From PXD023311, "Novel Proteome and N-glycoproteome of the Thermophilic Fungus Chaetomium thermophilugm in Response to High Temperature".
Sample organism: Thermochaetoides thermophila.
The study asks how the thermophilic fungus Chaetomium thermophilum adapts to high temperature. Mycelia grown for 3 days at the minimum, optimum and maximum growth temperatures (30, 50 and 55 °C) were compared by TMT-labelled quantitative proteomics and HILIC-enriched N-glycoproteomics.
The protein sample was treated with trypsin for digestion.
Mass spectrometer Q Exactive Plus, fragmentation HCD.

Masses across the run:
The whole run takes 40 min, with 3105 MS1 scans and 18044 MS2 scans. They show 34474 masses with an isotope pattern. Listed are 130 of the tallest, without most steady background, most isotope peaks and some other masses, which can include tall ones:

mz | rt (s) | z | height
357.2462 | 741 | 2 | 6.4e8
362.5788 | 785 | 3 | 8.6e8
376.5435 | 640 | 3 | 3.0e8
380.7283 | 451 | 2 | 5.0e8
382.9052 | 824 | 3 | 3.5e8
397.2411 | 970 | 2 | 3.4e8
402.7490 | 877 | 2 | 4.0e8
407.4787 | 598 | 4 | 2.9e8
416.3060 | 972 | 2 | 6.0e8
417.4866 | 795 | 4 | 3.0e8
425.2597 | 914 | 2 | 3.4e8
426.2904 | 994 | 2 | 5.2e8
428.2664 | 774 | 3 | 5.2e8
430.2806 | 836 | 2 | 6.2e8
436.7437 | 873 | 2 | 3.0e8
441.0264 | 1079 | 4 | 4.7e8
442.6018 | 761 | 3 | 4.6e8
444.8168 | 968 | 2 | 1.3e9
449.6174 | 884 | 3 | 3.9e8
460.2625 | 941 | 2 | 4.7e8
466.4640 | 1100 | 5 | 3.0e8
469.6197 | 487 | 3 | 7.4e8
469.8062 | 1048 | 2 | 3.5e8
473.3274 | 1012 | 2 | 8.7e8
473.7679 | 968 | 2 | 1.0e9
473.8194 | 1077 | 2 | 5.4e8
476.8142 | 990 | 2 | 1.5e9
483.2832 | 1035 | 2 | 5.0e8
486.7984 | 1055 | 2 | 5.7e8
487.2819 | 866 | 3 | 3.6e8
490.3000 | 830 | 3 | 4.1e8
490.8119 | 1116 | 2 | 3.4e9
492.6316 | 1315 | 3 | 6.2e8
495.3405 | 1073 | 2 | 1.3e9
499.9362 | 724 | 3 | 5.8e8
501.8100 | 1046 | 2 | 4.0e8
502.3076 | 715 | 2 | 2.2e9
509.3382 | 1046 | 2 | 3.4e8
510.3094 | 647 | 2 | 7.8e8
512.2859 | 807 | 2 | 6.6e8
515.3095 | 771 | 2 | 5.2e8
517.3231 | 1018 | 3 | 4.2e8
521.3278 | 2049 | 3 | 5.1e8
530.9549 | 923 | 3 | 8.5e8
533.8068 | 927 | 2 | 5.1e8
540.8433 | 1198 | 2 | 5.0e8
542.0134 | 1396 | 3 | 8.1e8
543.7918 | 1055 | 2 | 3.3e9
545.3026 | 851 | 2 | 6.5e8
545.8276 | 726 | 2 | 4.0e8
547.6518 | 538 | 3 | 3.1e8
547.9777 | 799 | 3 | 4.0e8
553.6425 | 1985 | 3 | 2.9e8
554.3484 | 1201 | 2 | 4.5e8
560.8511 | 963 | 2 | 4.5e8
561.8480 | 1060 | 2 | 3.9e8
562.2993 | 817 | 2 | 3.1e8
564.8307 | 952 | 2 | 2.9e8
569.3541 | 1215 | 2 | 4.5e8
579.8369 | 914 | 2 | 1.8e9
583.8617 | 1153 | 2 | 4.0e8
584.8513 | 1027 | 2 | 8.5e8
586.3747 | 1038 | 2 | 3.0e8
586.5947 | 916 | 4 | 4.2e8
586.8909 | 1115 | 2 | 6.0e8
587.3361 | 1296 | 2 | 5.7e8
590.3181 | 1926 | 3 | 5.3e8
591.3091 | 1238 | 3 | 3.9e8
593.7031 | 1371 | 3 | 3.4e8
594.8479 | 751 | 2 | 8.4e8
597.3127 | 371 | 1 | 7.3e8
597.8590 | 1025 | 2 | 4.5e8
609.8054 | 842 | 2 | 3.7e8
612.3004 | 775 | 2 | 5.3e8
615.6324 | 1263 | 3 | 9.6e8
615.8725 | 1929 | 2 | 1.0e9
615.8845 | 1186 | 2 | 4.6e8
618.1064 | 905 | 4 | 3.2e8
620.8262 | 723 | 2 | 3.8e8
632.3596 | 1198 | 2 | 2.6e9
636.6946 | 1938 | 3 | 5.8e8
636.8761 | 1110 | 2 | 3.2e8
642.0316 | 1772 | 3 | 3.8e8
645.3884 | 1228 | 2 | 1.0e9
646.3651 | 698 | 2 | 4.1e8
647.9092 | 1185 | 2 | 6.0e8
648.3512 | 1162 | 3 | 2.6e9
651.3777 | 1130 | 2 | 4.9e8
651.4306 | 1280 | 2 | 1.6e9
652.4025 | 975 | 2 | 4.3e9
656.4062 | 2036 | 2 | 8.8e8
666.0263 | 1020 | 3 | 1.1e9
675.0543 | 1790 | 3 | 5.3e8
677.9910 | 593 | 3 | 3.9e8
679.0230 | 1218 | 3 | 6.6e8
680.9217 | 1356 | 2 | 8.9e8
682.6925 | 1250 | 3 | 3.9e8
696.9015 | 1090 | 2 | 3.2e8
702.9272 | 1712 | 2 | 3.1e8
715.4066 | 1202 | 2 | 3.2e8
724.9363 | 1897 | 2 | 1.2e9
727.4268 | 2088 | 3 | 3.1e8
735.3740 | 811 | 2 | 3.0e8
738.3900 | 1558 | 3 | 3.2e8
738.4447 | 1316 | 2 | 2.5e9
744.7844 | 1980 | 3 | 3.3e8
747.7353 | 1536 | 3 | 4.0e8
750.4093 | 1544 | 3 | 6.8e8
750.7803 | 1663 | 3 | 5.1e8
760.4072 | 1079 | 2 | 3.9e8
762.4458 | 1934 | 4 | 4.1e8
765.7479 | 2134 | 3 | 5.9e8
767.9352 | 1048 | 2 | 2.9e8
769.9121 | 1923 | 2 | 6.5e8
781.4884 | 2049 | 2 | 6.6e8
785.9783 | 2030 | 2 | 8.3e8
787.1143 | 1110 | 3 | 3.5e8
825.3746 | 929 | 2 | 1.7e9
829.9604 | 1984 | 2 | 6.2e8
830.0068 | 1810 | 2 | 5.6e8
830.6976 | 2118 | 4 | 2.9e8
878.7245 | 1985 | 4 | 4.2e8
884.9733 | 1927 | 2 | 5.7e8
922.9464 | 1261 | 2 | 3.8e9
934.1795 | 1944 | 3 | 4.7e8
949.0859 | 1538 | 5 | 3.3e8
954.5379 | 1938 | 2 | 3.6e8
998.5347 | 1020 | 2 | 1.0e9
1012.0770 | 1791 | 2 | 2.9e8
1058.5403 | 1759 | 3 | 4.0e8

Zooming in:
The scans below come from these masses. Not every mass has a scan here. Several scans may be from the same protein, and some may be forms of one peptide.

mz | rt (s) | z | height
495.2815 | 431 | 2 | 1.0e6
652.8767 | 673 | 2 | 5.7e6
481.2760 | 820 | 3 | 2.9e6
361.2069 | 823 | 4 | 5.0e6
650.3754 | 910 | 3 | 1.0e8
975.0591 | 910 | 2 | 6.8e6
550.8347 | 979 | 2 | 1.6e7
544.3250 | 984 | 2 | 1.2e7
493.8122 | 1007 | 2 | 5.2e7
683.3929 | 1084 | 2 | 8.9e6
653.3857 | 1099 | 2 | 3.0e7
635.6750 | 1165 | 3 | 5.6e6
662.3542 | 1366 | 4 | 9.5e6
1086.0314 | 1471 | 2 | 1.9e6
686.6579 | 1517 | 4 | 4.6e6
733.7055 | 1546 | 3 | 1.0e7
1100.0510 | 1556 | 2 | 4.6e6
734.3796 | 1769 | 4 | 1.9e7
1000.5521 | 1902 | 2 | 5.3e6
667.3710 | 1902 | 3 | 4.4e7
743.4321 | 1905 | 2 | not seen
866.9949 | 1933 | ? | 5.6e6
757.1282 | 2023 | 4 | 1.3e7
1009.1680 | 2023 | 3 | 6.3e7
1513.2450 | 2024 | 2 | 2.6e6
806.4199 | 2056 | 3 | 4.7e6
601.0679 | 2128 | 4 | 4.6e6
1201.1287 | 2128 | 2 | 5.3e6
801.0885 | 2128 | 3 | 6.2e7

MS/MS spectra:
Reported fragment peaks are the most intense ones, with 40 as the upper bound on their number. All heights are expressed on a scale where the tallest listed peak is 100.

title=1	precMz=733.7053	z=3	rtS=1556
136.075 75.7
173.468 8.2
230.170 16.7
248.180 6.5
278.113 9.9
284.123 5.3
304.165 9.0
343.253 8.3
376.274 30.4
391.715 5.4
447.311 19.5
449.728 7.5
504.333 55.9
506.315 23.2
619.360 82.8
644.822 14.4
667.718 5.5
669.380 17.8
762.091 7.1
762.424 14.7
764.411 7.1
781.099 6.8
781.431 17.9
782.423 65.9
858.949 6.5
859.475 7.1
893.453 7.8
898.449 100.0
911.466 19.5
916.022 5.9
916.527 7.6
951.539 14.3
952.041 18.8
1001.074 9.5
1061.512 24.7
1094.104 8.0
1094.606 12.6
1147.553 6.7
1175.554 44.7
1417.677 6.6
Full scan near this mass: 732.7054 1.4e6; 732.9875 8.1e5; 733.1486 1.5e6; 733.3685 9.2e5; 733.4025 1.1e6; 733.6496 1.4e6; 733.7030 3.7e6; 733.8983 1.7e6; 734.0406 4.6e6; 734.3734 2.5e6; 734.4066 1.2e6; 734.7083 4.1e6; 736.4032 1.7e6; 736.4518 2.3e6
Proposed sequence: [TMT6plex]-LYYNDYNLEYN[Deamidated]GAK[TMT6plex] - 99%
Fragment assignments: {"376.27": "y1", "447.31": "y2", "504.33": "y3", "619.36": "y4", "782.42": "y5", "391.72": "y5^2+", "911.47": "y6", "343.25": "b1", "506.32": "b2", "669.38": "b3", "898.45": "b5", "1061.51": "b6", "1175.55": "b7", "1417.68": "b9", "893.45": "y6-H2O", "1147.55": "a7", "278.11": "YN internal", "136.08": "Y immonium", "230.17": "intact tag"}

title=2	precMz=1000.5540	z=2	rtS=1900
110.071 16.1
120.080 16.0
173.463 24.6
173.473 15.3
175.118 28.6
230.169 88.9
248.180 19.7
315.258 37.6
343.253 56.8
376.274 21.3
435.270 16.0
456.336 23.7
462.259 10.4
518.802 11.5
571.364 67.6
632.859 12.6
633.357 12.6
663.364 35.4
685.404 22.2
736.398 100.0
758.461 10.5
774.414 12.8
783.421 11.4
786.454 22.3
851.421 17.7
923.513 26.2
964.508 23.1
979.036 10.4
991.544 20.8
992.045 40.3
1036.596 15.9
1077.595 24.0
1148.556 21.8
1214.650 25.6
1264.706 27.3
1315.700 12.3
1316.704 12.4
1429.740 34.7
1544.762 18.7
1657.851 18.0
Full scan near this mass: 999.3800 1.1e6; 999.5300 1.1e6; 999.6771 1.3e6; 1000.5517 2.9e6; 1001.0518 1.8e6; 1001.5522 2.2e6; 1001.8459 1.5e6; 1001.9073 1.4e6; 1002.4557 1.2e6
Proposed sequence: [TMT6plex]-IIDNTHLLDATEIFR - 99%
Fragment assignments: {"175.12": "y1", "435.27": "y3", "736.40": "y6", "851.42": "y7", "964.51": "y8", "1077.60": "y9", "1214.65": "y10", "1315.70": "y11", "1429.74": "y12", "1544.76": "y13", "1657.85": "y14", "343.25": "b1", "456.34": "b2", "571.36": "b3", "685.40": "b4", "786.45": "b5", "923.51": "b6", "1036.60": "b7", "518.80": "b7^2+", "1264.71": "b9", "632.86": "b9^2+", "783.42": "b12^2+", "774.41": "b12-H2O^2+", "315.26": "a1", "758.46": "a5", "991.54": "parent-H2O^2+", "992.05": "parent-NH3^2+", "110.07": "H immonium", "120.08": "F immonium", "230.17": "intact tag", "633.36": "b9^2+ isotope", "1316.70": "y11 isotope"}

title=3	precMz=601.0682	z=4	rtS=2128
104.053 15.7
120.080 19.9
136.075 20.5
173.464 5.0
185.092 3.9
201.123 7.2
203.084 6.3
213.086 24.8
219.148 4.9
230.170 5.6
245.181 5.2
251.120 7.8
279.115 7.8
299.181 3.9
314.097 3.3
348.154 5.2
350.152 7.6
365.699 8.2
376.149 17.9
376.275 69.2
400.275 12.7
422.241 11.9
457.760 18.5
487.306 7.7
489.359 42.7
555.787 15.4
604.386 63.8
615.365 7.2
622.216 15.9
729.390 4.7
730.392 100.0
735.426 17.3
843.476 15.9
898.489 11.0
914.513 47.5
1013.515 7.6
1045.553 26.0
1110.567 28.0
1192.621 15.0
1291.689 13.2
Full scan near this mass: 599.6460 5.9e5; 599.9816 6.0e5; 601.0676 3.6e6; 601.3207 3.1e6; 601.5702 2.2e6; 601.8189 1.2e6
Proposed sequence: [TMT6plex]-GISQDLAMFVPDYMDIK[TMT6plex] - 99%
Fragment assignments: {"376.28": "y1", "489.36": "y2", "245.18": "y2^2+", "604.39": "y3", "735.43": "y4", "898.49": "y5", "1013.52": "y6", "1110.57": "y7", "555.79": "y7^2+", "400.28": "b2", "487.31": "b3", "615.37": "b4", "730.39": "b5", "843.48": "b6", "914.51": "b7", "1045.55": "b8", "1192.62": "b9", "1291.69": "b10", "185.09": "PD-CO internal", "201.12": "IS internal", "203.08": "AM internal", "213.09": "PD internal", "251.12": "MF-CO internal", "279.12": "MF internal", "350.15": "AMF internal", "376.15": "PDY internal", "622.22": "PDYMD internal", "104.05": "M immonium", "120.08": "F immonium", "136.08": "Y immonium", "230.17": "intact tag"}

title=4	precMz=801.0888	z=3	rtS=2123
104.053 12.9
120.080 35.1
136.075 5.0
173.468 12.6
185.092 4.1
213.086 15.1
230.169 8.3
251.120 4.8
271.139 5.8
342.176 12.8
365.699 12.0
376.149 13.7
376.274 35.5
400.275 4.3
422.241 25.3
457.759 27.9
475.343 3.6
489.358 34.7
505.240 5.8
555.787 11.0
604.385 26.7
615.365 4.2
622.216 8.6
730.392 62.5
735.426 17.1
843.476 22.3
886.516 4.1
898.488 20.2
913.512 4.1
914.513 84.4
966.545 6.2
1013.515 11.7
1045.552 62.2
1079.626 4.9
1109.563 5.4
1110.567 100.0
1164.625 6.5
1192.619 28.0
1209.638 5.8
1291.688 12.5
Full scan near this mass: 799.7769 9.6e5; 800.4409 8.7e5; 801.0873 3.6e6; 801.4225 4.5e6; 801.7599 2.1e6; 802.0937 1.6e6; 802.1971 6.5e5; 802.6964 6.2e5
The same neutral mass as scan 3, in a different charge state and at about the same time. Shared peaks include scan 3's y1, y2, y3, y4, y5, y6, y7 and y7^2+.
Proposed sequence: [TMT6plex]-GISQDLAMFVPDYMDIK[TMT6plex] - 99%
Fragment assignments: {"376.27": "y1", "489.36": "y2", "604.39": "y3", "735.43": "y4", "898.49": "y5", "1013.52": "y6", "1110.57": "y7", "555.79": "y7^2+", "1209.64": "y8", "400.28": "b2", "615.37": "b4", "730.39": "b5", "843.48": "b6", "914.51": "b7", "1045.55": "b8", "1192.62": "b9", "1291.69": "b10", "886.52": "a7", "1164.63": "a9", "185.09": "PD-CO internal", "213.09": "PD internal", "376.15": "PDY internal", "622.22": "PDYMD internal", "104.05": "M immonium", "120.08": "F immonium", "136.08": "Y immonium", "230.17": "intact tag"}

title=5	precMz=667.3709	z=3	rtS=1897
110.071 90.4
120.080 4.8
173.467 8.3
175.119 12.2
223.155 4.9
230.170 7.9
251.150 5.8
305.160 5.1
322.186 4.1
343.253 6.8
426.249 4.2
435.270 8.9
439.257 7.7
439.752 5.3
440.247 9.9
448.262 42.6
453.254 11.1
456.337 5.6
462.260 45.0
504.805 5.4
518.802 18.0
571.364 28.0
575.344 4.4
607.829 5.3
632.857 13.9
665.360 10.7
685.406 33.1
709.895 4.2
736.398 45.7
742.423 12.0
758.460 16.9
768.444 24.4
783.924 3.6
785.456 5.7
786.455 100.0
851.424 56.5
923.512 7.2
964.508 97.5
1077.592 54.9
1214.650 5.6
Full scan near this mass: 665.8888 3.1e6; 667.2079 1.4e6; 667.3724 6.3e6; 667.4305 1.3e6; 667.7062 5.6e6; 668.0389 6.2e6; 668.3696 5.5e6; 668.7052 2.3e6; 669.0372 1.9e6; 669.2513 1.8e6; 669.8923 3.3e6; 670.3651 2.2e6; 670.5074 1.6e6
The same neutral mass as scan 2, in a different charge state and at about the same time. Shared peaks include scan 2's b9^2+, y1, y3, y6, y7, y8, y9 and y10.
Proposed sequence: [TMT6plex]-IIDNTHLLDATEIFR - 99%
Fragment assignments: {"175.12": "y1", "322.19": "y2", "435.27": "y3", "665.36": "y5", "736.40": "y6", "851.42": "y7", "964.51": "y8", "1077.59": "y9", "1214.65": "y10", "607.83": "y10^2+", "343.25": "b1", "456.34": "b2", "571.36": "b3", "685.41": "b4", "786.46": "b5", "923.51": "b6", "462.26": "b6^2+", "518.80": "b7^2+", "575.34": "b8^2+", "632.86": "b9^2+", "305.16": "y2-NH3", "768.44": "b5-H2O", "453.25": "b6-H2O^2+", "709.90": "b11-H2O^2+", "758.46": "a5", "223.16": "HL-CO internal", "251.15": "HL internal", "110.07": "H immonium", "120.08": "F immonium", "230.17": "intact tag"}

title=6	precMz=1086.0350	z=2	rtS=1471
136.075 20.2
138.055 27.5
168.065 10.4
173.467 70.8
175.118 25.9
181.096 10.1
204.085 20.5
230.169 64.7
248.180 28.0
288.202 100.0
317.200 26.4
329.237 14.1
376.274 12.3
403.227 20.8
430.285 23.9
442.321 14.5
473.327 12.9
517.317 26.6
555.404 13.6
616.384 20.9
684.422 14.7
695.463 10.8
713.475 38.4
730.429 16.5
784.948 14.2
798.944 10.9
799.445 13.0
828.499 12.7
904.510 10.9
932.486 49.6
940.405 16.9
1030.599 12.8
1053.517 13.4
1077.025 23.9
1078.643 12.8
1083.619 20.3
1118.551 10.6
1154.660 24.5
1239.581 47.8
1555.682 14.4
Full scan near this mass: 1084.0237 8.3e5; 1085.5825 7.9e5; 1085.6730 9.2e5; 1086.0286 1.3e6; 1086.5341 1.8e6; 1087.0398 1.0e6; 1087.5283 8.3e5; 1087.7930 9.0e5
Proposed sequence: [TMT6plex]-SISVNSDGETFISSDDLR - 99%
Fragment assignments: {"175.12": "y1", "288.20": "y2", "403.23": "y3", "1053.52": "y9", "1239.58": "y11", "1555.68": "y14", "317.20": "b1", "430.29": "b2", "517.32": "b3", "616.38": "b4", "730.43": "b5", "932.49": "b7", "1118.55": "b9", "799.45": "b6-H2O", "1077.03": "parent-H2O^2+", "230.17": "intact tag"}

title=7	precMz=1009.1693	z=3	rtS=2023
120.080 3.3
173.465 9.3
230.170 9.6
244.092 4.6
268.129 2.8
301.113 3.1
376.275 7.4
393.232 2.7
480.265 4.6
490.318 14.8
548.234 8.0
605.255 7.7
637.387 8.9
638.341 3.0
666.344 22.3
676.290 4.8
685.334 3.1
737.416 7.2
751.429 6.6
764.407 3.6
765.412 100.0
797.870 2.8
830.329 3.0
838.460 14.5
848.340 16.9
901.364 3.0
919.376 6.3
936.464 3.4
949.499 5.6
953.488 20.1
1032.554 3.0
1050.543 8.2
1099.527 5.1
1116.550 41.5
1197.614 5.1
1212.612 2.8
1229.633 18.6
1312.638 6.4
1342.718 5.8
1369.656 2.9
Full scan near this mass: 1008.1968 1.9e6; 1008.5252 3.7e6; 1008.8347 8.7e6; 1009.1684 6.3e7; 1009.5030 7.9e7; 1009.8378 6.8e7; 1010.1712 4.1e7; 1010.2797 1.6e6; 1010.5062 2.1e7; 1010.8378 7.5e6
Proposed sequence: [TMT6plex]-YSWVPSTFN[Deamidated]GAGDALIYDSNFNK[TMT6plex] - 99%
Fragment assignments: {"376.28": "y1", "490.32": "y2", "637.39": "y3", "751.43": "y4", "838.46": "y5", "953.49": "y6", "1116.55": "y7", "1229.63": "y8", "1342.72": "y9", "393.23": "b1", "480.27": "b2", "666.34": "b3", "765.41": "b4", "949.50": "b6", "1050.54": "b7", "1197.61": "b8", "1312.64": "b9", "1369.66": "b10", "936.46": "y6-NH3", "1099.53": "y7-NH3", "1212.61": "y8-NH3", "737.42": "a4", "244.09": "N[Deamidated]GA internal", "301.11": "N[Deamidated]GAG internal", "548.23": "PSTFN[Deamidated] internal", "605.26": "PSTFN[Deamidated]G internal", "120.08": "F immonium", "230.17": "intact tag"}

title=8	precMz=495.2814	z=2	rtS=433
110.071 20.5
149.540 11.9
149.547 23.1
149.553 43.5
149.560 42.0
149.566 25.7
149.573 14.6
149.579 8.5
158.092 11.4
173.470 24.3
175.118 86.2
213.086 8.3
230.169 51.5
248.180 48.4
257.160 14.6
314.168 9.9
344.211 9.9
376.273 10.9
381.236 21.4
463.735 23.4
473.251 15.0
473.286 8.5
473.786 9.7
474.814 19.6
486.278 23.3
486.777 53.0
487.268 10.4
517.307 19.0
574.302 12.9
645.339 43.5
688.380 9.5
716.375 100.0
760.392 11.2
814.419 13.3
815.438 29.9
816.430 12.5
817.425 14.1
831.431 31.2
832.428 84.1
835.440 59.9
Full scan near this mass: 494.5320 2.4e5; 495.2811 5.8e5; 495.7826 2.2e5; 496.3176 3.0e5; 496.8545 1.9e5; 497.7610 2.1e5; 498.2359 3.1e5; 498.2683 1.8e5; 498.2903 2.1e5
Proposed sequence: [TMT6plex]-NETAAVR - 98%
Fragment assignments: {"175.12": "y1", "517.31": "y5", "344.21": "b1", "473.25": "b2", "574.30": "b3", "645.34": "b4", "716.38": "b5", "815.44": "b6", "158.09": "y1-NH3", "257.16": "y2-NH3", "688.38": "a5", "486.28": "parent-H2O^2+", "230.17": "intact tag"}

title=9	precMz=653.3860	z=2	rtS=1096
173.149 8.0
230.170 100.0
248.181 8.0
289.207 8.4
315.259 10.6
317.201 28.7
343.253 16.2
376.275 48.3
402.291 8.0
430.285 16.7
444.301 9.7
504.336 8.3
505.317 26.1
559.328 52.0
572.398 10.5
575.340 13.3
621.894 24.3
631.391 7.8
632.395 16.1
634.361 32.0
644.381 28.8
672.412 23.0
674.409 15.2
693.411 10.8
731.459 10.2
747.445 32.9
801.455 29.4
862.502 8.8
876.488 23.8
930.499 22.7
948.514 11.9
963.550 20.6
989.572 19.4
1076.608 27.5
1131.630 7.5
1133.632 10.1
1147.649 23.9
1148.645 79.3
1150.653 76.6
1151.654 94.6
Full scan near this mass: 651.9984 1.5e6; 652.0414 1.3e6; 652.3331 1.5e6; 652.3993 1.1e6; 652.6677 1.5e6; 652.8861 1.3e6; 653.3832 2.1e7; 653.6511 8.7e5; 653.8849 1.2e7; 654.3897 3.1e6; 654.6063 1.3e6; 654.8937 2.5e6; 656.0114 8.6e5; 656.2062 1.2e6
Proposed sequence: [TMT6plex]-SLEIEEK[TMT6plex] - 99%
Fragment assignments: {"376.28": "y1", "505.32": "y2", "634.36": "y3", "747.45": "y4", "876.49": "y5", "989.57": "y6", "317.20": "b1", "430.29": "b2", "559.33": "b3", "672.41": "b4", "801.46": "b5", "930.50": "b6", "289.21": "a1", "402.29": "a2", "644.38": "parent-H2O^2+", "230.17": "intact tag"}
Likely also present: [TMT6plex]-LTMVQQK[TMT6plex], 2+, precursor 653.40. Ions: b2 444.30, y2 504.34, b3 575.34, y3 632.40, b4 674.41, y4 731.46, y5 862.50, y6 963.55

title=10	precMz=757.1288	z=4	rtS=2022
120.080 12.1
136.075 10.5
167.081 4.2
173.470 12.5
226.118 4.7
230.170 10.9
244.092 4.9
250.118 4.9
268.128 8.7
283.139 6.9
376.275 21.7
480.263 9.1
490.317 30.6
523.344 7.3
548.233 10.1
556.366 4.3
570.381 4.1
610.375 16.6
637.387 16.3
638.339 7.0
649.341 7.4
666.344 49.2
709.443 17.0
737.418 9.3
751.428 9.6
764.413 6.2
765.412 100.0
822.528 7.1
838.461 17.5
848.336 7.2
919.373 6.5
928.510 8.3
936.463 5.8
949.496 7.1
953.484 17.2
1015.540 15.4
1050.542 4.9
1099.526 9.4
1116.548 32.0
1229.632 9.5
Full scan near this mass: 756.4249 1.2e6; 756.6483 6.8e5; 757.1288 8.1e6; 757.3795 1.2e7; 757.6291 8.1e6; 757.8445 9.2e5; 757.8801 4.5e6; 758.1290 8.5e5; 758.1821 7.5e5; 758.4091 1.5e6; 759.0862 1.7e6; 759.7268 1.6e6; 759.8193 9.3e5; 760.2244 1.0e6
Same neutral mass as scan 7, in a different charge state and at about the same time. Recurring here: that scan's y1, y2, y3, y4, y5, y6, y7 and y8.
Proposed sequence: [TMT6plex]-YSWVPSTFN[Deamidated]GAGDALIYDSNFNK[TMT6plex] - 90%
Fragment assignments: {"376.28": "y1", "490.32": "y2", "637.39": "y3", "751.43": "y4", "838.46": "y5", "953.48": "y6", "1116.55": "y7", "1229.63": "y8", "480.26": "b2", "666.34": "b3", "765.41": "b4", "949.50": "b6", "1050.54": "b7", "936.46": "y6-NH3", "1099.53": "y7-NH3", "737.42": "a4", "244.09": "N[Deamidated]GA internal", "548.23": "PSTFN[Deamidated] internal", "120.08": "F immonium", "136.08": "Y immonium", "230.17": "intact tag"}

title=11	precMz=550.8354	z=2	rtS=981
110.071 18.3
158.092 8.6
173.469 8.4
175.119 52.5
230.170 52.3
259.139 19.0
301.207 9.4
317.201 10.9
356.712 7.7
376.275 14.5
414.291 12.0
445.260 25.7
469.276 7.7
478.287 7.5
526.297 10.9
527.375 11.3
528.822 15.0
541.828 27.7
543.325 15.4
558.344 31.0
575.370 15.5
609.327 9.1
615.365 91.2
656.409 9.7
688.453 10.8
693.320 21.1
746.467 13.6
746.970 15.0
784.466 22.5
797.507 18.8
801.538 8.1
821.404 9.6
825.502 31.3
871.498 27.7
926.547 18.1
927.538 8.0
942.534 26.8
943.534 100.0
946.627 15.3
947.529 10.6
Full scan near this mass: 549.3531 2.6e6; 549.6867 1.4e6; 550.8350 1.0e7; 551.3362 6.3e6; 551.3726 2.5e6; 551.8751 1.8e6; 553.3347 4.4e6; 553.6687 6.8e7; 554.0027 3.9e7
Proposed sequence: [TMT6plex]-SGALGPLTR - 99%
Fragment assignments: {"175.12": "y1", "543.33": "y5", "656.41": "y6", "784.47": "y8", "317.20": "b1", "445.26": "b3", "558.34": "b4", "615.37": "b5", "825.50": "b7", "926.55": "b8", "158.09": "y1-NH3", "259.14": "y2-NH3", "469.28": "y4-NH3", "526.30": "y5-NH3", "797.51": "a7", "541.83": "parent-H2O^2+", "230.17": "intact tag"}

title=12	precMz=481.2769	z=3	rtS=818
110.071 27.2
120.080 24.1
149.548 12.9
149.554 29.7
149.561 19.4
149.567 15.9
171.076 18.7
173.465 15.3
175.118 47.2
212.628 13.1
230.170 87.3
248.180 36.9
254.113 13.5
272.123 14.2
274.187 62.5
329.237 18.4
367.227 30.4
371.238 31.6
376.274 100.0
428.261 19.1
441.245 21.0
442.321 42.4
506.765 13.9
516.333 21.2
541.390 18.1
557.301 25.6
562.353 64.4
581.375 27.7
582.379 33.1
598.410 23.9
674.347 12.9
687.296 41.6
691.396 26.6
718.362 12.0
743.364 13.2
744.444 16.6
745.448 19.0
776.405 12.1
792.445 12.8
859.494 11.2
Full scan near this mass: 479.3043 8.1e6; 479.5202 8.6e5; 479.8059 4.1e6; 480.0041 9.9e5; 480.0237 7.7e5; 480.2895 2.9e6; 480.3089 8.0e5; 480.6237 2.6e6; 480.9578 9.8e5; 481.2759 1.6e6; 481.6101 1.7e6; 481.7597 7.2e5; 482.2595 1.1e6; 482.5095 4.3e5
Proposed sequence: no peptide assigned

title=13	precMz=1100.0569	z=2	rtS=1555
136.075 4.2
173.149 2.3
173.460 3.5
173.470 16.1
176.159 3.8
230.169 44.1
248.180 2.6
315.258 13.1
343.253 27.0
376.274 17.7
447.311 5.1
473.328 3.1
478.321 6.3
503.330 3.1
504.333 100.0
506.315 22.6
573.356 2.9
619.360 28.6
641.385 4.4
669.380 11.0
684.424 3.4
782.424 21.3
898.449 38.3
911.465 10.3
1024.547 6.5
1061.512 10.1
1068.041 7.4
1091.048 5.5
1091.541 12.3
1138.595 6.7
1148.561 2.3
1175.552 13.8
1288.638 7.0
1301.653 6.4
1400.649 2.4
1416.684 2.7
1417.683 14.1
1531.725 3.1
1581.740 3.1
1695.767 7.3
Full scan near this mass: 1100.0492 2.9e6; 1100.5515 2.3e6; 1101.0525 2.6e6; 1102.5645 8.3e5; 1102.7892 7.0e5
The same neutral mass as scan 1, at another charge and at about the same time. Recurring here: scan 1's b7, b9, y1, y2, y3, y4, y5 and y6.
Proposed sequence: [TMT6plex]-LYYNDYNLEYN[Deamidated]GAK[TMT6plex] - 99%
Fragment assignments: {"376.27": "y1", "447.31": "y2", "504.33": "y3", "619.36": "y4", "782.42": "y5", "911.47": "y6", "1024.55": "y7", "1138.60": "y8", "1301.65": "y9", "1416.68": "y10", "343.25": "b1", "506.32": "b2", "669.38": "b3", "898.45": "b5", "1061.51": "b6", "1175.55": "b7", "1288.64": "b8", "1417.68": "b9", "1695.77": "b11", "1400.65": "b9-NH3", "315.26": "a1", "478.32": "a2", "641.39": "a3", "1091.05": "parent-H2O^2+", "1091.54": "parent-NH3^2+", "136.08": "Y immonium", "230.17": "intact tag"}

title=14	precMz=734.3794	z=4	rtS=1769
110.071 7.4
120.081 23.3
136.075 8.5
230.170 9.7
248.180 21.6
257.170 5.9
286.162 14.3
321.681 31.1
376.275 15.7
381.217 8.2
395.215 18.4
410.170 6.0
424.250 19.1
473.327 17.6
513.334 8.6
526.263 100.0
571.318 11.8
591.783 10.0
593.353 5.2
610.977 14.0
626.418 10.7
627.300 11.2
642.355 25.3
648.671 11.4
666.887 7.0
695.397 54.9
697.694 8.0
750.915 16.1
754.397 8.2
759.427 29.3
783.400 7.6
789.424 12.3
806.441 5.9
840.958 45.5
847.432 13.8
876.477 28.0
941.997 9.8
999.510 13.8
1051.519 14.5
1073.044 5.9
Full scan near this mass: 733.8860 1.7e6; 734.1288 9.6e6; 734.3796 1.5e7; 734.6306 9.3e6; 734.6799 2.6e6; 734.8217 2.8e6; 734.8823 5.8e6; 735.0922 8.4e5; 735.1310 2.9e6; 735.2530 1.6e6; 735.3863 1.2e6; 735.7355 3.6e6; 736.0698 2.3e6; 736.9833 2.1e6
Proposed sequence: no reliable match

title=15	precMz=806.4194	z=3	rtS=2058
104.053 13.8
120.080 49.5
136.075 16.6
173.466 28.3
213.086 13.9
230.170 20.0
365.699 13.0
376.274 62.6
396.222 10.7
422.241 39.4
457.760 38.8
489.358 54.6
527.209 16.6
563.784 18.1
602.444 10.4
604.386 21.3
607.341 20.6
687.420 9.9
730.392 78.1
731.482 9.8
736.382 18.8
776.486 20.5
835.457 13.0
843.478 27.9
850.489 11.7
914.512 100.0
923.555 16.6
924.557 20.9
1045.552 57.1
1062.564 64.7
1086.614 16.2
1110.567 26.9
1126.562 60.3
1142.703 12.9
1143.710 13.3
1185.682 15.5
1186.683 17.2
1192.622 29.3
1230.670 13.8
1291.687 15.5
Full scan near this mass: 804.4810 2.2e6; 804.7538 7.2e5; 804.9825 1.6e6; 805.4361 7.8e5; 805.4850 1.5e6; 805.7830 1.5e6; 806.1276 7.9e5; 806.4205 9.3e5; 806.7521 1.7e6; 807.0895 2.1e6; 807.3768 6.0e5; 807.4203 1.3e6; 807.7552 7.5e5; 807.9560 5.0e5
Relative to scan 4, the neutral mass is about 15.99 Da heavier. Shared peaks include scan 4's b6, b7, b8, b9, b10, y1, y2 and y3. Shifted by that mass, divided by the ion's charge: that scan's y7 to 1126.56, y7^2+ to 563.78.
Proposed sequence: [TMT6plex]-GISQDLAMFVPDYM[Oxidation]DIK[TMT6plex] - 99%
Fragment assignments: {"376.27": "y1", "489.36": "y2", "604.39": "y3", "1126.56": "y7", "563.78": "y7^2+", "730.39": "b5", "843.48": "b6", "914.51": "b7", "1045.55": "b8", "1192.62": "b9", "1291.69": "b10", "687.42": "y4-CH4SO", "850.49": "y5-CH4SO", "1062.56": "y7-CH4SO", "213.09": "PD internal", "104.05": "M immonium", "120.08": "F immonium", "136.08": "Y immonium", "230.17": "intact tag"}

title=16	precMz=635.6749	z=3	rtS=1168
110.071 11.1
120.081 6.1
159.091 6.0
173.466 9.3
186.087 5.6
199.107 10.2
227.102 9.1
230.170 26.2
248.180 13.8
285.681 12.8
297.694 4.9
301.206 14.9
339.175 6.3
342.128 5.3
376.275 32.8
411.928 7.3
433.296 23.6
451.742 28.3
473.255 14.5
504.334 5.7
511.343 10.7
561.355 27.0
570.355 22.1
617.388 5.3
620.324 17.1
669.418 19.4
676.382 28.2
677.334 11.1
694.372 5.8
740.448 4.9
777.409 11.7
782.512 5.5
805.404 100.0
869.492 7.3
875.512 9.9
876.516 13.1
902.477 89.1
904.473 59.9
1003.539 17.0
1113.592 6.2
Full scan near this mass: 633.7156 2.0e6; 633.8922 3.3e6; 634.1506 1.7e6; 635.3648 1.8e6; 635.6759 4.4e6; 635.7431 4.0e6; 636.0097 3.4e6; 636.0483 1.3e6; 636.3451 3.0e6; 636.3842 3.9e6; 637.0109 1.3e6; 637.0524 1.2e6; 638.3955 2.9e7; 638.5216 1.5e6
Proposed sequence: [TMT6plex]-NEFGQVVPEN[Deamidated]GQK[TMT6plex] - 99%
Fragment assignments: {"376.28": "y1", "504.33": "y2", "561.36": "y3", "676.38": "y4", "902.48": "y6", "451.74": "y6^2+", "473.26": "b2", "620.32": "b3", "805.40": "b5", "904.47": "b6", "1003.54": "b7", "777.41": "a5", "186.09": "GQ internal", "199.11": "PE-CO internal", "227.10": "PE internal", "342.13": "PEN[Deamidated] internal", "120.08": "F immonium", "230.17": "intact tag"}

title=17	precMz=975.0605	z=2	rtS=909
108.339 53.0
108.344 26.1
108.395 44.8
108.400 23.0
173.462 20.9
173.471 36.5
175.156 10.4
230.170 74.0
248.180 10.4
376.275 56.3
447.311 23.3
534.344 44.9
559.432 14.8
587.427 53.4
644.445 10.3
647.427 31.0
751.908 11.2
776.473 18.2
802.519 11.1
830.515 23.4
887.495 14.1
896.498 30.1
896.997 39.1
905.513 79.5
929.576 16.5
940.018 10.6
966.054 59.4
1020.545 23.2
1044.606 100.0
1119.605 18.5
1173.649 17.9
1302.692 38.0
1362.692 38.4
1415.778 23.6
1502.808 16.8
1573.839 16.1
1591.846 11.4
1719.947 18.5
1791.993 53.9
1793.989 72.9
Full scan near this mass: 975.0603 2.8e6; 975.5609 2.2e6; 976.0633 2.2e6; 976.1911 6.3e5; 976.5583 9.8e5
Proposed sequence: [TMT6plex]-K[TMT6plex]GGEVDEELSAK[TMT6plex] - 99%
Fragment assignments: {"376.28": "y1", "447.31": "y2", "534.34": "y3", "647.43": "y4", "776.47": "y5", "905.51": "y6", "1020.55": "y7", "1119.61": "y8", "1362.69": "y11", "587.43": "b1", "644.45": "b2", "830.52": "b4", "929.58": "b5", "1044.61": "b6", "1173.65": "b7", "1302.69": "b8", "1415.78": "b9", "1502.81": "b10", "751.91": "b10^2+", "1573.84": "b11", "887.50": "y6-H2O", "559.43": "a1", "802.52": "a4", "966.05": "parent-H2O^2+", "230.17": "intact tag"}

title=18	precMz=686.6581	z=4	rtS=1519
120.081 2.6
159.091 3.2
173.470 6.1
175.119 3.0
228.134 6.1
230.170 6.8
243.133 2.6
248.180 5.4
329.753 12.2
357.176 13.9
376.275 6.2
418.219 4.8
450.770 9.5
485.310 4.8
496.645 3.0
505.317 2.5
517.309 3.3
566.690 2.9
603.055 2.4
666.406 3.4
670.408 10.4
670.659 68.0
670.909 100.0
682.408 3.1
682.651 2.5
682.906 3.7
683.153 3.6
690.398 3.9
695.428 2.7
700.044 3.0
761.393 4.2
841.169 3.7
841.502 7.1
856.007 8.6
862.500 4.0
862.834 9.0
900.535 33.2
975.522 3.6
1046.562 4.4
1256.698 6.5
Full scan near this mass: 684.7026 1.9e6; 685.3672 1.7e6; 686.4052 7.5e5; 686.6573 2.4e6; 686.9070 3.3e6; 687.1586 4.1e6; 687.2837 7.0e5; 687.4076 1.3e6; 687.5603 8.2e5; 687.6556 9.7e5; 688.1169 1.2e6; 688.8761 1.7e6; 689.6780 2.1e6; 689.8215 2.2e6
Proposed sequence: [TMT6plex]-K[TMT6plex]VM[Oxidation]AEPK[TMT6plex]PIATLTLEGWR - 90%
Fragment assignments: {"175.12": "y1", "418.22": "y3", "761.39": "y6", "975.52": "y8", "1046.56": "y9", "1256.70": "y11", "856.01": "y13^2+", "517.31": "b5^2+", "496.65": "b7^3+", "566.69": "b9^3+", "695.43": "b13^3+", "670.66": "parent-CH4SO^4+", "159.09": "W immonium", "230.17": "intact tag", "670.91": "parent-CH4SO^4+ isotope"}

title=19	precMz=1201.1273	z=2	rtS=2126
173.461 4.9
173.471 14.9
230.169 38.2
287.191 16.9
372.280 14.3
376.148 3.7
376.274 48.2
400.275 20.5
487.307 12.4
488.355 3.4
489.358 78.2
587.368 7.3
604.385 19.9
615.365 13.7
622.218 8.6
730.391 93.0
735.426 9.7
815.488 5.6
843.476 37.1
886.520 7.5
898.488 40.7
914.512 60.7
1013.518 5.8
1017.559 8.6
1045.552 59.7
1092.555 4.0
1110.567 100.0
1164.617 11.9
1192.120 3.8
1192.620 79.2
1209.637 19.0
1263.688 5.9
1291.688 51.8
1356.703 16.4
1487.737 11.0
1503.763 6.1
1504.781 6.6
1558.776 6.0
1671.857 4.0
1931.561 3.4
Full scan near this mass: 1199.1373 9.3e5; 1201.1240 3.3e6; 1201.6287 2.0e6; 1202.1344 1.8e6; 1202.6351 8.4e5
Same neutral mass as scan 3, in a different charge state and at about the same time. Shared peaks include scan 3's b10, y1, y2, y3, y4, y5, y6 and y7.
Proposed sequence: [TMT6plex]-GISQDLAMFVPDYMDIK[TMT6plex] - 99%
Fragment assignments: {"376.27": "y1", "489.36": "y2", "604.39": "y3", "735.43": "y4", "898.49": "y5", "1013.52": "y6", "1110.57": "y7", "1209.64": "y8", "1356.70": "y9", "1487.74": "y10", "1558.78": "y11", "1671.86": "y12", "287.19": "b1", "400.28": "b2", "487.31": "b3", "615.37": "b4", "730.39": "b5", "843.48": "b6", "914.51": "b7", "1045.55": "b8", "1192.62": "b9", "1291.69": "b10", "1503.76": "b12", "1092.56": "y7-H2O", "372.28": "a2", "587.37": "a4", "886.52": "a7", "1017.56": "a8", "1263.69": "a10", "1192.12": "parent-H2O^2+", "376.15": "PDY internal", "622.22": "PDYMD internal", "230.17": "intact tag"}

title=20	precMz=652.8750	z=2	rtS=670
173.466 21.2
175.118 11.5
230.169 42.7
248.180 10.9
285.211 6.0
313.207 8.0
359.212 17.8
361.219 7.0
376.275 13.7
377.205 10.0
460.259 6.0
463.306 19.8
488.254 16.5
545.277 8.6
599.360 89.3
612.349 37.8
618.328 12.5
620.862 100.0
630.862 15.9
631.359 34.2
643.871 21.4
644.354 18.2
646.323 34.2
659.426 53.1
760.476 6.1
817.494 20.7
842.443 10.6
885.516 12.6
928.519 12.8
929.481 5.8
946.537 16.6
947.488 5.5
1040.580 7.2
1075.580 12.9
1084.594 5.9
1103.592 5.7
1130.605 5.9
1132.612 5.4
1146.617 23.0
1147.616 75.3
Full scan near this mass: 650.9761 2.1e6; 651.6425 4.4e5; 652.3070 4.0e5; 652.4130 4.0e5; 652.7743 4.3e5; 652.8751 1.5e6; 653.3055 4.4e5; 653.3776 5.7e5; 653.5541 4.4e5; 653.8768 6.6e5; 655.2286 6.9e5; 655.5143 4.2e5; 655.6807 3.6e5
Proposed sequence: [TMT6plex]-EEGTPVSK[TMT6plex] - 99%
Fragment assignments: {"376.28": "y1", "463.31": "y2", "659.43": "y4", "760.48": "y5", "817.49": "y6", "946.54": "y7", "359.21": "b1", "488.25": "b2", "545.28": "b3", "646.32": "b4", "842.44": "b6", "929.48": "b7", "928.52": "y7-H2O", "460.26": "a2", "618.33": "a4", "643.87": "parent-H2O^2+", "230.17": "intact tag"}

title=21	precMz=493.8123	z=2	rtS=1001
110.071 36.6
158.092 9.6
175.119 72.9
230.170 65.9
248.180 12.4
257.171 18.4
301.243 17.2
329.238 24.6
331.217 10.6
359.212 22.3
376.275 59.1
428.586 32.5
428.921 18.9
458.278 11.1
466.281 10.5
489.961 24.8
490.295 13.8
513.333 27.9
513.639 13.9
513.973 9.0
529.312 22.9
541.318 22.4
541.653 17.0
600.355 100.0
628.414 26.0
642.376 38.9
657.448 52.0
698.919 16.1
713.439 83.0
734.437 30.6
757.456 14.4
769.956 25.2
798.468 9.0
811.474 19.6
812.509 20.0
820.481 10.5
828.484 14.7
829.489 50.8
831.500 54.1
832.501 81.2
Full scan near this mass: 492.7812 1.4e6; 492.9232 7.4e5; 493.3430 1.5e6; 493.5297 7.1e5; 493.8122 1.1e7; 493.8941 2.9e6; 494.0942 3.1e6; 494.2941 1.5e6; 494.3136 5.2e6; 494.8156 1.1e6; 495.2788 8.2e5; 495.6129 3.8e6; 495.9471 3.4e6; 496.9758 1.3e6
Proposed sequence: [TMT6plex]-EVAALVR - 99%
Fragment assignments: {"175.12": "y1", "628.41": "y6", "359.21": "b1", "458.28": "b2", "529.31": "b3", "600.36": "b4", "713.44": "b5", "812.51": "b6", "158.09": "y1-NH3", "331.22": "a1", "230.17": "intact tag"}

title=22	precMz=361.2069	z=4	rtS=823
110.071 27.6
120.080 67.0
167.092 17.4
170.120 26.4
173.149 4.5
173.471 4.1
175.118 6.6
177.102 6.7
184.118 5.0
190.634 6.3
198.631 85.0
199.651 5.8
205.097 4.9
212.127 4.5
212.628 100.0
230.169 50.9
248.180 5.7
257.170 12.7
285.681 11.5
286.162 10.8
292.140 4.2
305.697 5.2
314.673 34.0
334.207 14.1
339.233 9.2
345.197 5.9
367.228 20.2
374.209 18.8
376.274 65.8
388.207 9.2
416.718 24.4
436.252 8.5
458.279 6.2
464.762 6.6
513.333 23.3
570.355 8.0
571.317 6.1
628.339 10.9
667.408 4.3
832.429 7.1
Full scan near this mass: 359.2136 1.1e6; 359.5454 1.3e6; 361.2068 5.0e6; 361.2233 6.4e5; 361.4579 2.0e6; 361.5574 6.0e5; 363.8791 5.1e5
Proposed sequence: [TMT6plex]-H[Carbamidomethyl]FGFGPHK[TMT6plex] - 40%
Fragment assignments: {"376.27": "y1", "513.33": "y2", "257.17": "y2^2+", "305.70": "y3^2+", "667.41": "y4", "334.21": "y4^2+", "436.25": "y6^2+", "212.63": "b1^2+", "571.32": "b2", "286.16": "b2^2+", "628.34": "b3", "314.67": "b3^2+", "388.21": "b4^2+", "832.43": "b5", "416.72": "b5^2+", "177.10": "FG-CO internal", "205.10": "FG internal", "292.14": "GPH internal", "110.07": "H immonium", "120.08": "F immonium", "230.17": "intact tag"}

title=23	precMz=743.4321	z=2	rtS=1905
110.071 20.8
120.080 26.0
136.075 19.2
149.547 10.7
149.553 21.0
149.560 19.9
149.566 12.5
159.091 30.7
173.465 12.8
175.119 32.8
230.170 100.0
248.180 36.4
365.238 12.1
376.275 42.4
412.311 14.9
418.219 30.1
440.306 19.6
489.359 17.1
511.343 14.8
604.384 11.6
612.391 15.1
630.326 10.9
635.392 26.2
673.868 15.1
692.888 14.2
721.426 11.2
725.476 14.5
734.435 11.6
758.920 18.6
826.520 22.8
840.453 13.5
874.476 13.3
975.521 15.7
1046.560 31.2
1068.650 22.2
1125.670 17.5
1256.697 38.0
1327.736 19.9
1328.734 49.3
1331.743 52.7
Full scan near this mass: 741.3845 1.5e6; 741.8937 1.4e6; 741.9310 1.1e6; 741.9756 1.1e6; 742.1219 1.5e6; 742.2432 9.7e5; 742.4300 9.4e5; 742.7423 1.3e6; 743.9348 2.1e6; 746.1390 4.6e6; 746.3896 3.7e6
Relative to scan 18, the neutral mass is about 1257.75 Da lighter. Shared peaks include scan 18's y1, y3, y8 and y9.
Proposed sequence: [TMT6plex]-PIATLTLEGWR - 99%
Fragment assignments: {"175.12": "y1", "418.22": "y3", "874.48": "y7", "975.52": "y8", "1046.56": "y9", "440.31": "b2", "511.34": "b3", "612.39": "b4", "725.48": "b5", "826.52": "b6", "1068.65": "b8", "1125.67": "b9", "412.31": "a2", "159.09": "W immonium", "230.17": "intact tag"}

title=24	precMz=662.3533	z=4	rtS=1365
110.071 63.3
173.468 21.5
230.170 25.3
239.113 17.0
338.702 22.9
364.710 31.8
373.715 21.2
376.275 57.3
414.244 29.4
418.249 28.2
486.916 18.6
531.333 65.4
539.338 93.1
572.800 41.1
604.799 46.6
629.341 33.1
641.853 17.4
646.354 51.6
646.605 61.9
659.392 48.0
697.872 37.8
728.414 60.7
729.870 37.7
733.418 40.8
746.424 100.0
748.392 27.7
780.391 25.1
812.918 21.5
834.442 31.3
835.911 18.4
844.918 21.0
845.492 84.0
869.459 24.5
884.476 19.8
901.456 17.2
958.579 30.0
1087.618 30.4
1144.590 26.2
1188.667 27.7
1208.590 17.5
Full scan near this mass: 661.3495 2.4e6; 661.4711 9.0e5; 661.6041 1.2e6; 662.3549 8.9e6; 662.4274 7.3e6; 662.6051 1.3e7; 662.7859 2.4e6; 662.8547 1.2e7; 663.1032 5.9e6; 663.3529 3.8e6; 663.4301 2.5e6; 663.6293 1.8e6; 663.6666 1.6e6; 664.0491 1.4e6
Proposed sequence: [TMT6plex]-STLQSVIETHINN[Deamidated]VM[Oxidation]GHYK[TMT6plex] - 65%; [TMT6plex]-STLQSVIETHIN[Deamidated]NVM[Oxidation]GHYK[TMT6plex] - 30%
The site of the modification is ambiguous.
Fragment assignments (best match): {"376.28": "y1", "539.34": "y2", "338.70": "y3^2+", "733.42": "y4", "1208.59": "y8", "604.80": "y8^2+", "729.87": "y10^2+", "486.92": "y10^3+", "780.39": "y11^2+", "844.92": "y12^2+", "901.46": "y13^2+", "418.25": "b2", "531.33": "b3", "659.39": "b4", "746.42": "b5", "845.49": "b6", "958.58": "b7", "1087.62": "b8", "1188.67": "b9", "834.44": "b13^2+", "1144.59": "y8-CH4SO", "572.80": "y8-CH4SO^2+", "697.87": "y10-CH4SO^2+", "748.39": "y11-CH4SO^2+", "812.92": "y12-CH4SO^2+", "835.91": "y12-H2O^2+", "869.46": "y13-CH4SO^2+", "728.41": "b5-H2O", "646.35": "parent-CH4SO^4+", "239.11": "TH internal", "110.07": "H immonium", "230.17": "intact tag", "646.61": "parent-CH4SO^4+ isotope"}

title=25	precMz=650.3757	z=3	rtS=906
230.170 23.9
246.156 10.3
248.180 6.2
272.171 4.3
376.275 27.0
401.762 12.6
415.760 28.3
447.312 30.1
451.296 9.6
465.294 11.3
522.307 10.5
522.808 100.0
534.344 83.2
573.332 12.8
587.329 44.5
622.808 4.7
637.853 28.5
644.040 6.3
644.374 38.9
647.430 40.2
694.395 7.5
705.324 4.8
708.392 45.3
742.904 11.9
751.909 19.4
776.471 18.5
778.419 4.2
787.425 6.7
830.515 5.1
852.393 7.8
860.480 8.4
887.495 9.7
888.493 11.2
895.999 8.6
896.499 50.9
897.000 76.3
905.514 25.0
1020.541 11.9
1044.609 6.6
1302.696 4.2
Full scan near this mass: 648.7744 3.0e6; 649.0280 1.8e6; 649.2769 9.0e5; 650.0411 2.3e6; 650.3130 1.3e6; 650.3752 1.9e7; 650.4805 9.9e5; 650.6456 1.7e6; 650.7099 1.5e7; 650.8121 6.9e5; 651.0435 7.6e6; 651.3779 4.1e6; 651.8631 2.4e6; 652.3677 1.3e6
The same neutral mass as scan 17, at another charge and at about the same time. The peaks in common include that scan's b10^2+, y1, y2, y3, y4, y5, y6 and y7.
Proposed sequence: [TMT6plex]-K[TMT6plex]GGEVDEELSAK[TMT6plex] - 99%
Fragment assignments: {"376.28": "y1", "447.31": "y2", "534.34": "y3", "647.43": "y4", "776.47": "y5", "905.51": "y6", "1020.54": "y7", "830.52": "b4", "415.76": "b4^2+", "465.29": "b5^2+", "1044.61": "b6", "522.81": "b6^2+", "587.33": "b7^2+", "1302.70": "b8", "708.39": "b9^2+", "751.91": "b10^2+", "787.43": "b11^2+", "887.50": "y6-H2O", "888.49": "y6-NH3", "742.90": "b10-H2O^2+", "778.42": "b11-H2O^2+", "644.37": "parent-H2O^3+", "230.17": "intact tag"}

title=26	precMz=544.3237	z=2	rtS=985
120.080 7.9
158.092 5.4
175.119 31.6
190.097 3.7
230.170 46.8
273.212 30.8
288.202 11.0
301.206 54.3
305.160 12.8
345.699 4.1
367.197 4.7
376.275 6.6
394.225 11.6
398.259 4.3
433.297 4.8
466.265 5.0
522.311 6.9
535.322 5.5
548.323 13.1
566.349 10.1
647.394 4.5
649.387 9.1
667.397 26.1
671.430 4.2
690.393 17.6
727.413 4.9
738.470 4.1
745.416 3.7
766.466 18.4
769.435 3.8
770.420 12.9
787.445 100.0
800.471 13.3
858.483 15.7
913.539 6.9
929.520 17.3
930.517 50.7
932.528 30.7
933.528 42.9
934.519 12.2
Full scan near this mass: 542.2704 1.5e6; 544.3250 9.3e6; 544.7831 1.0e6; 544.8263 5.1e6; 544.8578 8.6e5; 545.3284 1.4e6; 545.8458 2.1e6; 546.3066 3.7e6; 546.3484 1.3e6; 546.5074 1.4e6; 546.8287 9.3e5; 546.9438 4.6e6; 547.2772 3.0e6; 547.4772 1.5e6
Proposed sequence: [TMT6plex]-APPATVFR - 99%
Fragment assignments: {"175.12": "y1", "690.39": "y6", "345.70": "y6^2+", "787.45": "y7", "394.23": "y7^2+", "301.21": "b1", "398.26": "b2", "566.35": "b4", "667.40": "b5", "766.47": "b6", "913.54": "b7", "158.09": "y1-NH3", "305.16": "y2-NH3", "769.44": "y7-H2O", "770.42": "y7-NH3", "649.39": "b5-H2O", "273.21": "a1", "738.47": "a6", "535.32": "parent-H2O^2+", "367.20": "PPAT internal", "466.27": "PPATV internal", "120.08": "F immonium", "230.17": "intact tag"}

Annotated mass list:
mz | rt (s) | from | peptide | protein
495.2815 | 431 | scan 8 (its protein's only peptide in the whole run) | [TMT6plex]-NETAAVR | Mediator of RNA polymerase II transcription subunit 7 (G0SEM4) (rests on one peptide)
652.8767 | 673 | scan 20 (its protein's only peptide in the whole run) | [TMT6plex]-EEGTPVSK[TMT6plex] | R3H domain-containing protein (G0SDJ4) (rests on one peptide)
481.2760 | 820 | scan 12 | unknown | -
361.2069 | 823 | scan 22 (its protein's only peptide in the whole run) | [TMT6plex]-H[Carbamidomethyl]FGFGPHK[TMT6plex] (only a guess) | Ribosomal protein L18-like protein (G0S9B5), if the peptide is right (rests on one peptide)
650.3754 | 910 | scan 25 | [TMT6plex]-K[TMT6plex]GGEVDEELSAK[TMT6plex] | Uncharacterized protein (G0S2I4)
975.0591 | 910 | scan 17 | [TMT6plex]-K[TMT6plex]GGEVDEELSAK[TMT6plex] | Uncharacterized protein (G0S2I4)
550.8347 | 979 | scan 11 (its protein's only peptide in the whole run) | [TMT6plex]-SGALGPLTR | Vacuolar protein 8 (G0S7V6) (rests on one peptide)
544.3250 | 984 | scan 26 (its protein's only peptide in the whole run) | [TMT6plex]-APPATVFR | Putative heme binding protein (G0S6P2) (rests on one peptide)
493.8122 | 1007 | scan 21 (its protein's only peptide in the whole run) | [TMT6plex]-EVAALVR | alanine--glyoxylate transaminase (G0RZB6) (rests on one peptide)
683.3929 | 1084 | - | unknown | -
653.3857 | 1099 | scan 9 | [TMT6plex]-SLEIEEK[TMT6plex] | Protein phosphatase PP2A regulatory subunit B (G0S0I9)
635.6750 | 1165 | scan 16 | [TMT6plex]-NEFGQVVPEN[Deamidated]GQK[TMT6plex] | Beta-xylanase (G0SBF1)
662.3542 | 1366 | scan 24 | [TMT6plex]-STLQSVIETHINN[Deamidated]VM[Oxidation]GHYK[TMT6plex] (site uncertain) | Beta-xylanase (G0SBF1)
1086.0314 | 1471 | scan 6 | [TMT6plex]-SISVNSDGETFISSDDLR | Protein phosphatase PP2A regulatory subunit B (G0S0I9)
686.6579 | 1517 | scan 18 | [TMT6plex]-K[TMT6plex]VM[Oxidation]AEPK[TMT6plex]PIATLTLEGWR | Peptidyl-tRNA hydrolase-like protein (G0S241)
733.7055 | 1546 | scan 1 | [TMT6plex]-LYYNDYNLEYN[Deamidated]GAK[TMT6plex] | Beta-xylanase (G0SBF1)
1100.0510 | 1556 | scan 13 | [TMT6plex]-LYYNDYNLEYN[Deamidated]GAK[TMT6plex] | Beta-xylanase (G0SBF1)
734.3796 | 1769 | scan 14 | unknown | -
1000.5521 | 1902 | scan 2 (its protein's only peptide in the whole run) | [TMT6plex]-IIDNTHLLDATEIFR | ER-derived vesicles protein ERV14 (G0S2N0) (rests on one peptide)
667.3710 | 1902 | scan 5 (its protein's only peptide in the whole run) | [TMT6plex]-IIDNTHLLDATEIFR | ER-derived vesicles protein ERV14 (G0S2N0) (rests on one peptide)
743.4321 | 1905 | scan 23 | [TMT6plex]-PIATLTLEGWR | Peptidyl-tRNA hydrolase-like protein (G0S241)
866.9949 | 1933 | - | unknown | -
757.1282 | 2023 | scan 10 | [TMT6plex]-YSWVPSTFN[Deamidated]GAGDALIYDSNFNK[TMT6plex] | Beta-xylanase (G0SBF1)
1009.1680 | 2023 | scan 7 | [TMT6plex]-YSWVPSTFN[Deamidated]GAGDALIYDSNFNK[TMT6plex] | Beta-xylanase (G0SBF1)
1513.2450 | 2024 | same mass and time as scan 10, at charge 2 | [TMT6plex]-YSWVPSTFN[Deamidated]GAGDALIYDSNFNK[TMT6plex] | Beta-xylanase (G0SBF1)
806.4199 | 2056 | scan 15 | [TMT6plex]-GISQDLAMFVPDYM[Oxidation]DIK[TMT6plex] | Uncharacterized protein (G0S2I4)
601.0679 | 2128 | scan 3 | [TMT6plex]-GISQDLAMFVPDYMDIK[TMT6plex] | Uncharacterized protein (G0S2I4)
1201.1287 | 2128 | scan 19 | [TMT6plex]-GISQDLAMFVPDYMDIK[TMT6plex] | Uncharacterized protein (G0S2I4)
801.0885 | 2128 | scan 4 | [TMT6plex]-GISQDLAMFVPDYMDIK[TMT6plex] | Uncharacterized protein (G0S2I4)

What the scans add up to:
- Scans 1, 7, 10, 13, 16 and 24: 4 peptides of Beta-xylanase (CTHT_0050050, G0SBF1, Chaetomium thermophilum). These scans cover residues 56-68, 121-139, 188-201 and 304-326 of its 628 residues.
- Scans 3, 4, 15, 17, 19 and 25: 2 peptides of Uncharacterized protein (CTHT_0017340, G0S2I4, Chaetomium thermophilum). These scans cover residues 60-71 and 257-273 of its 291 residues.
- Scans 6 and 9: 2 peptides of Protein phosphatase PP2A regulatory subunit B (CTHT_0010180, G0S0I9, Chaetomium thermophilum). These scans cover residues 85-91 and 190-207 of its 477 residues.
- Scans 18 and 23: 2 peptides of Peptidyl-tRNA hydrolase-like protein (CTHT_0015900, G0S241, Chaetomium thermophilum). These scans cover residues 93-110 of its 319 residues.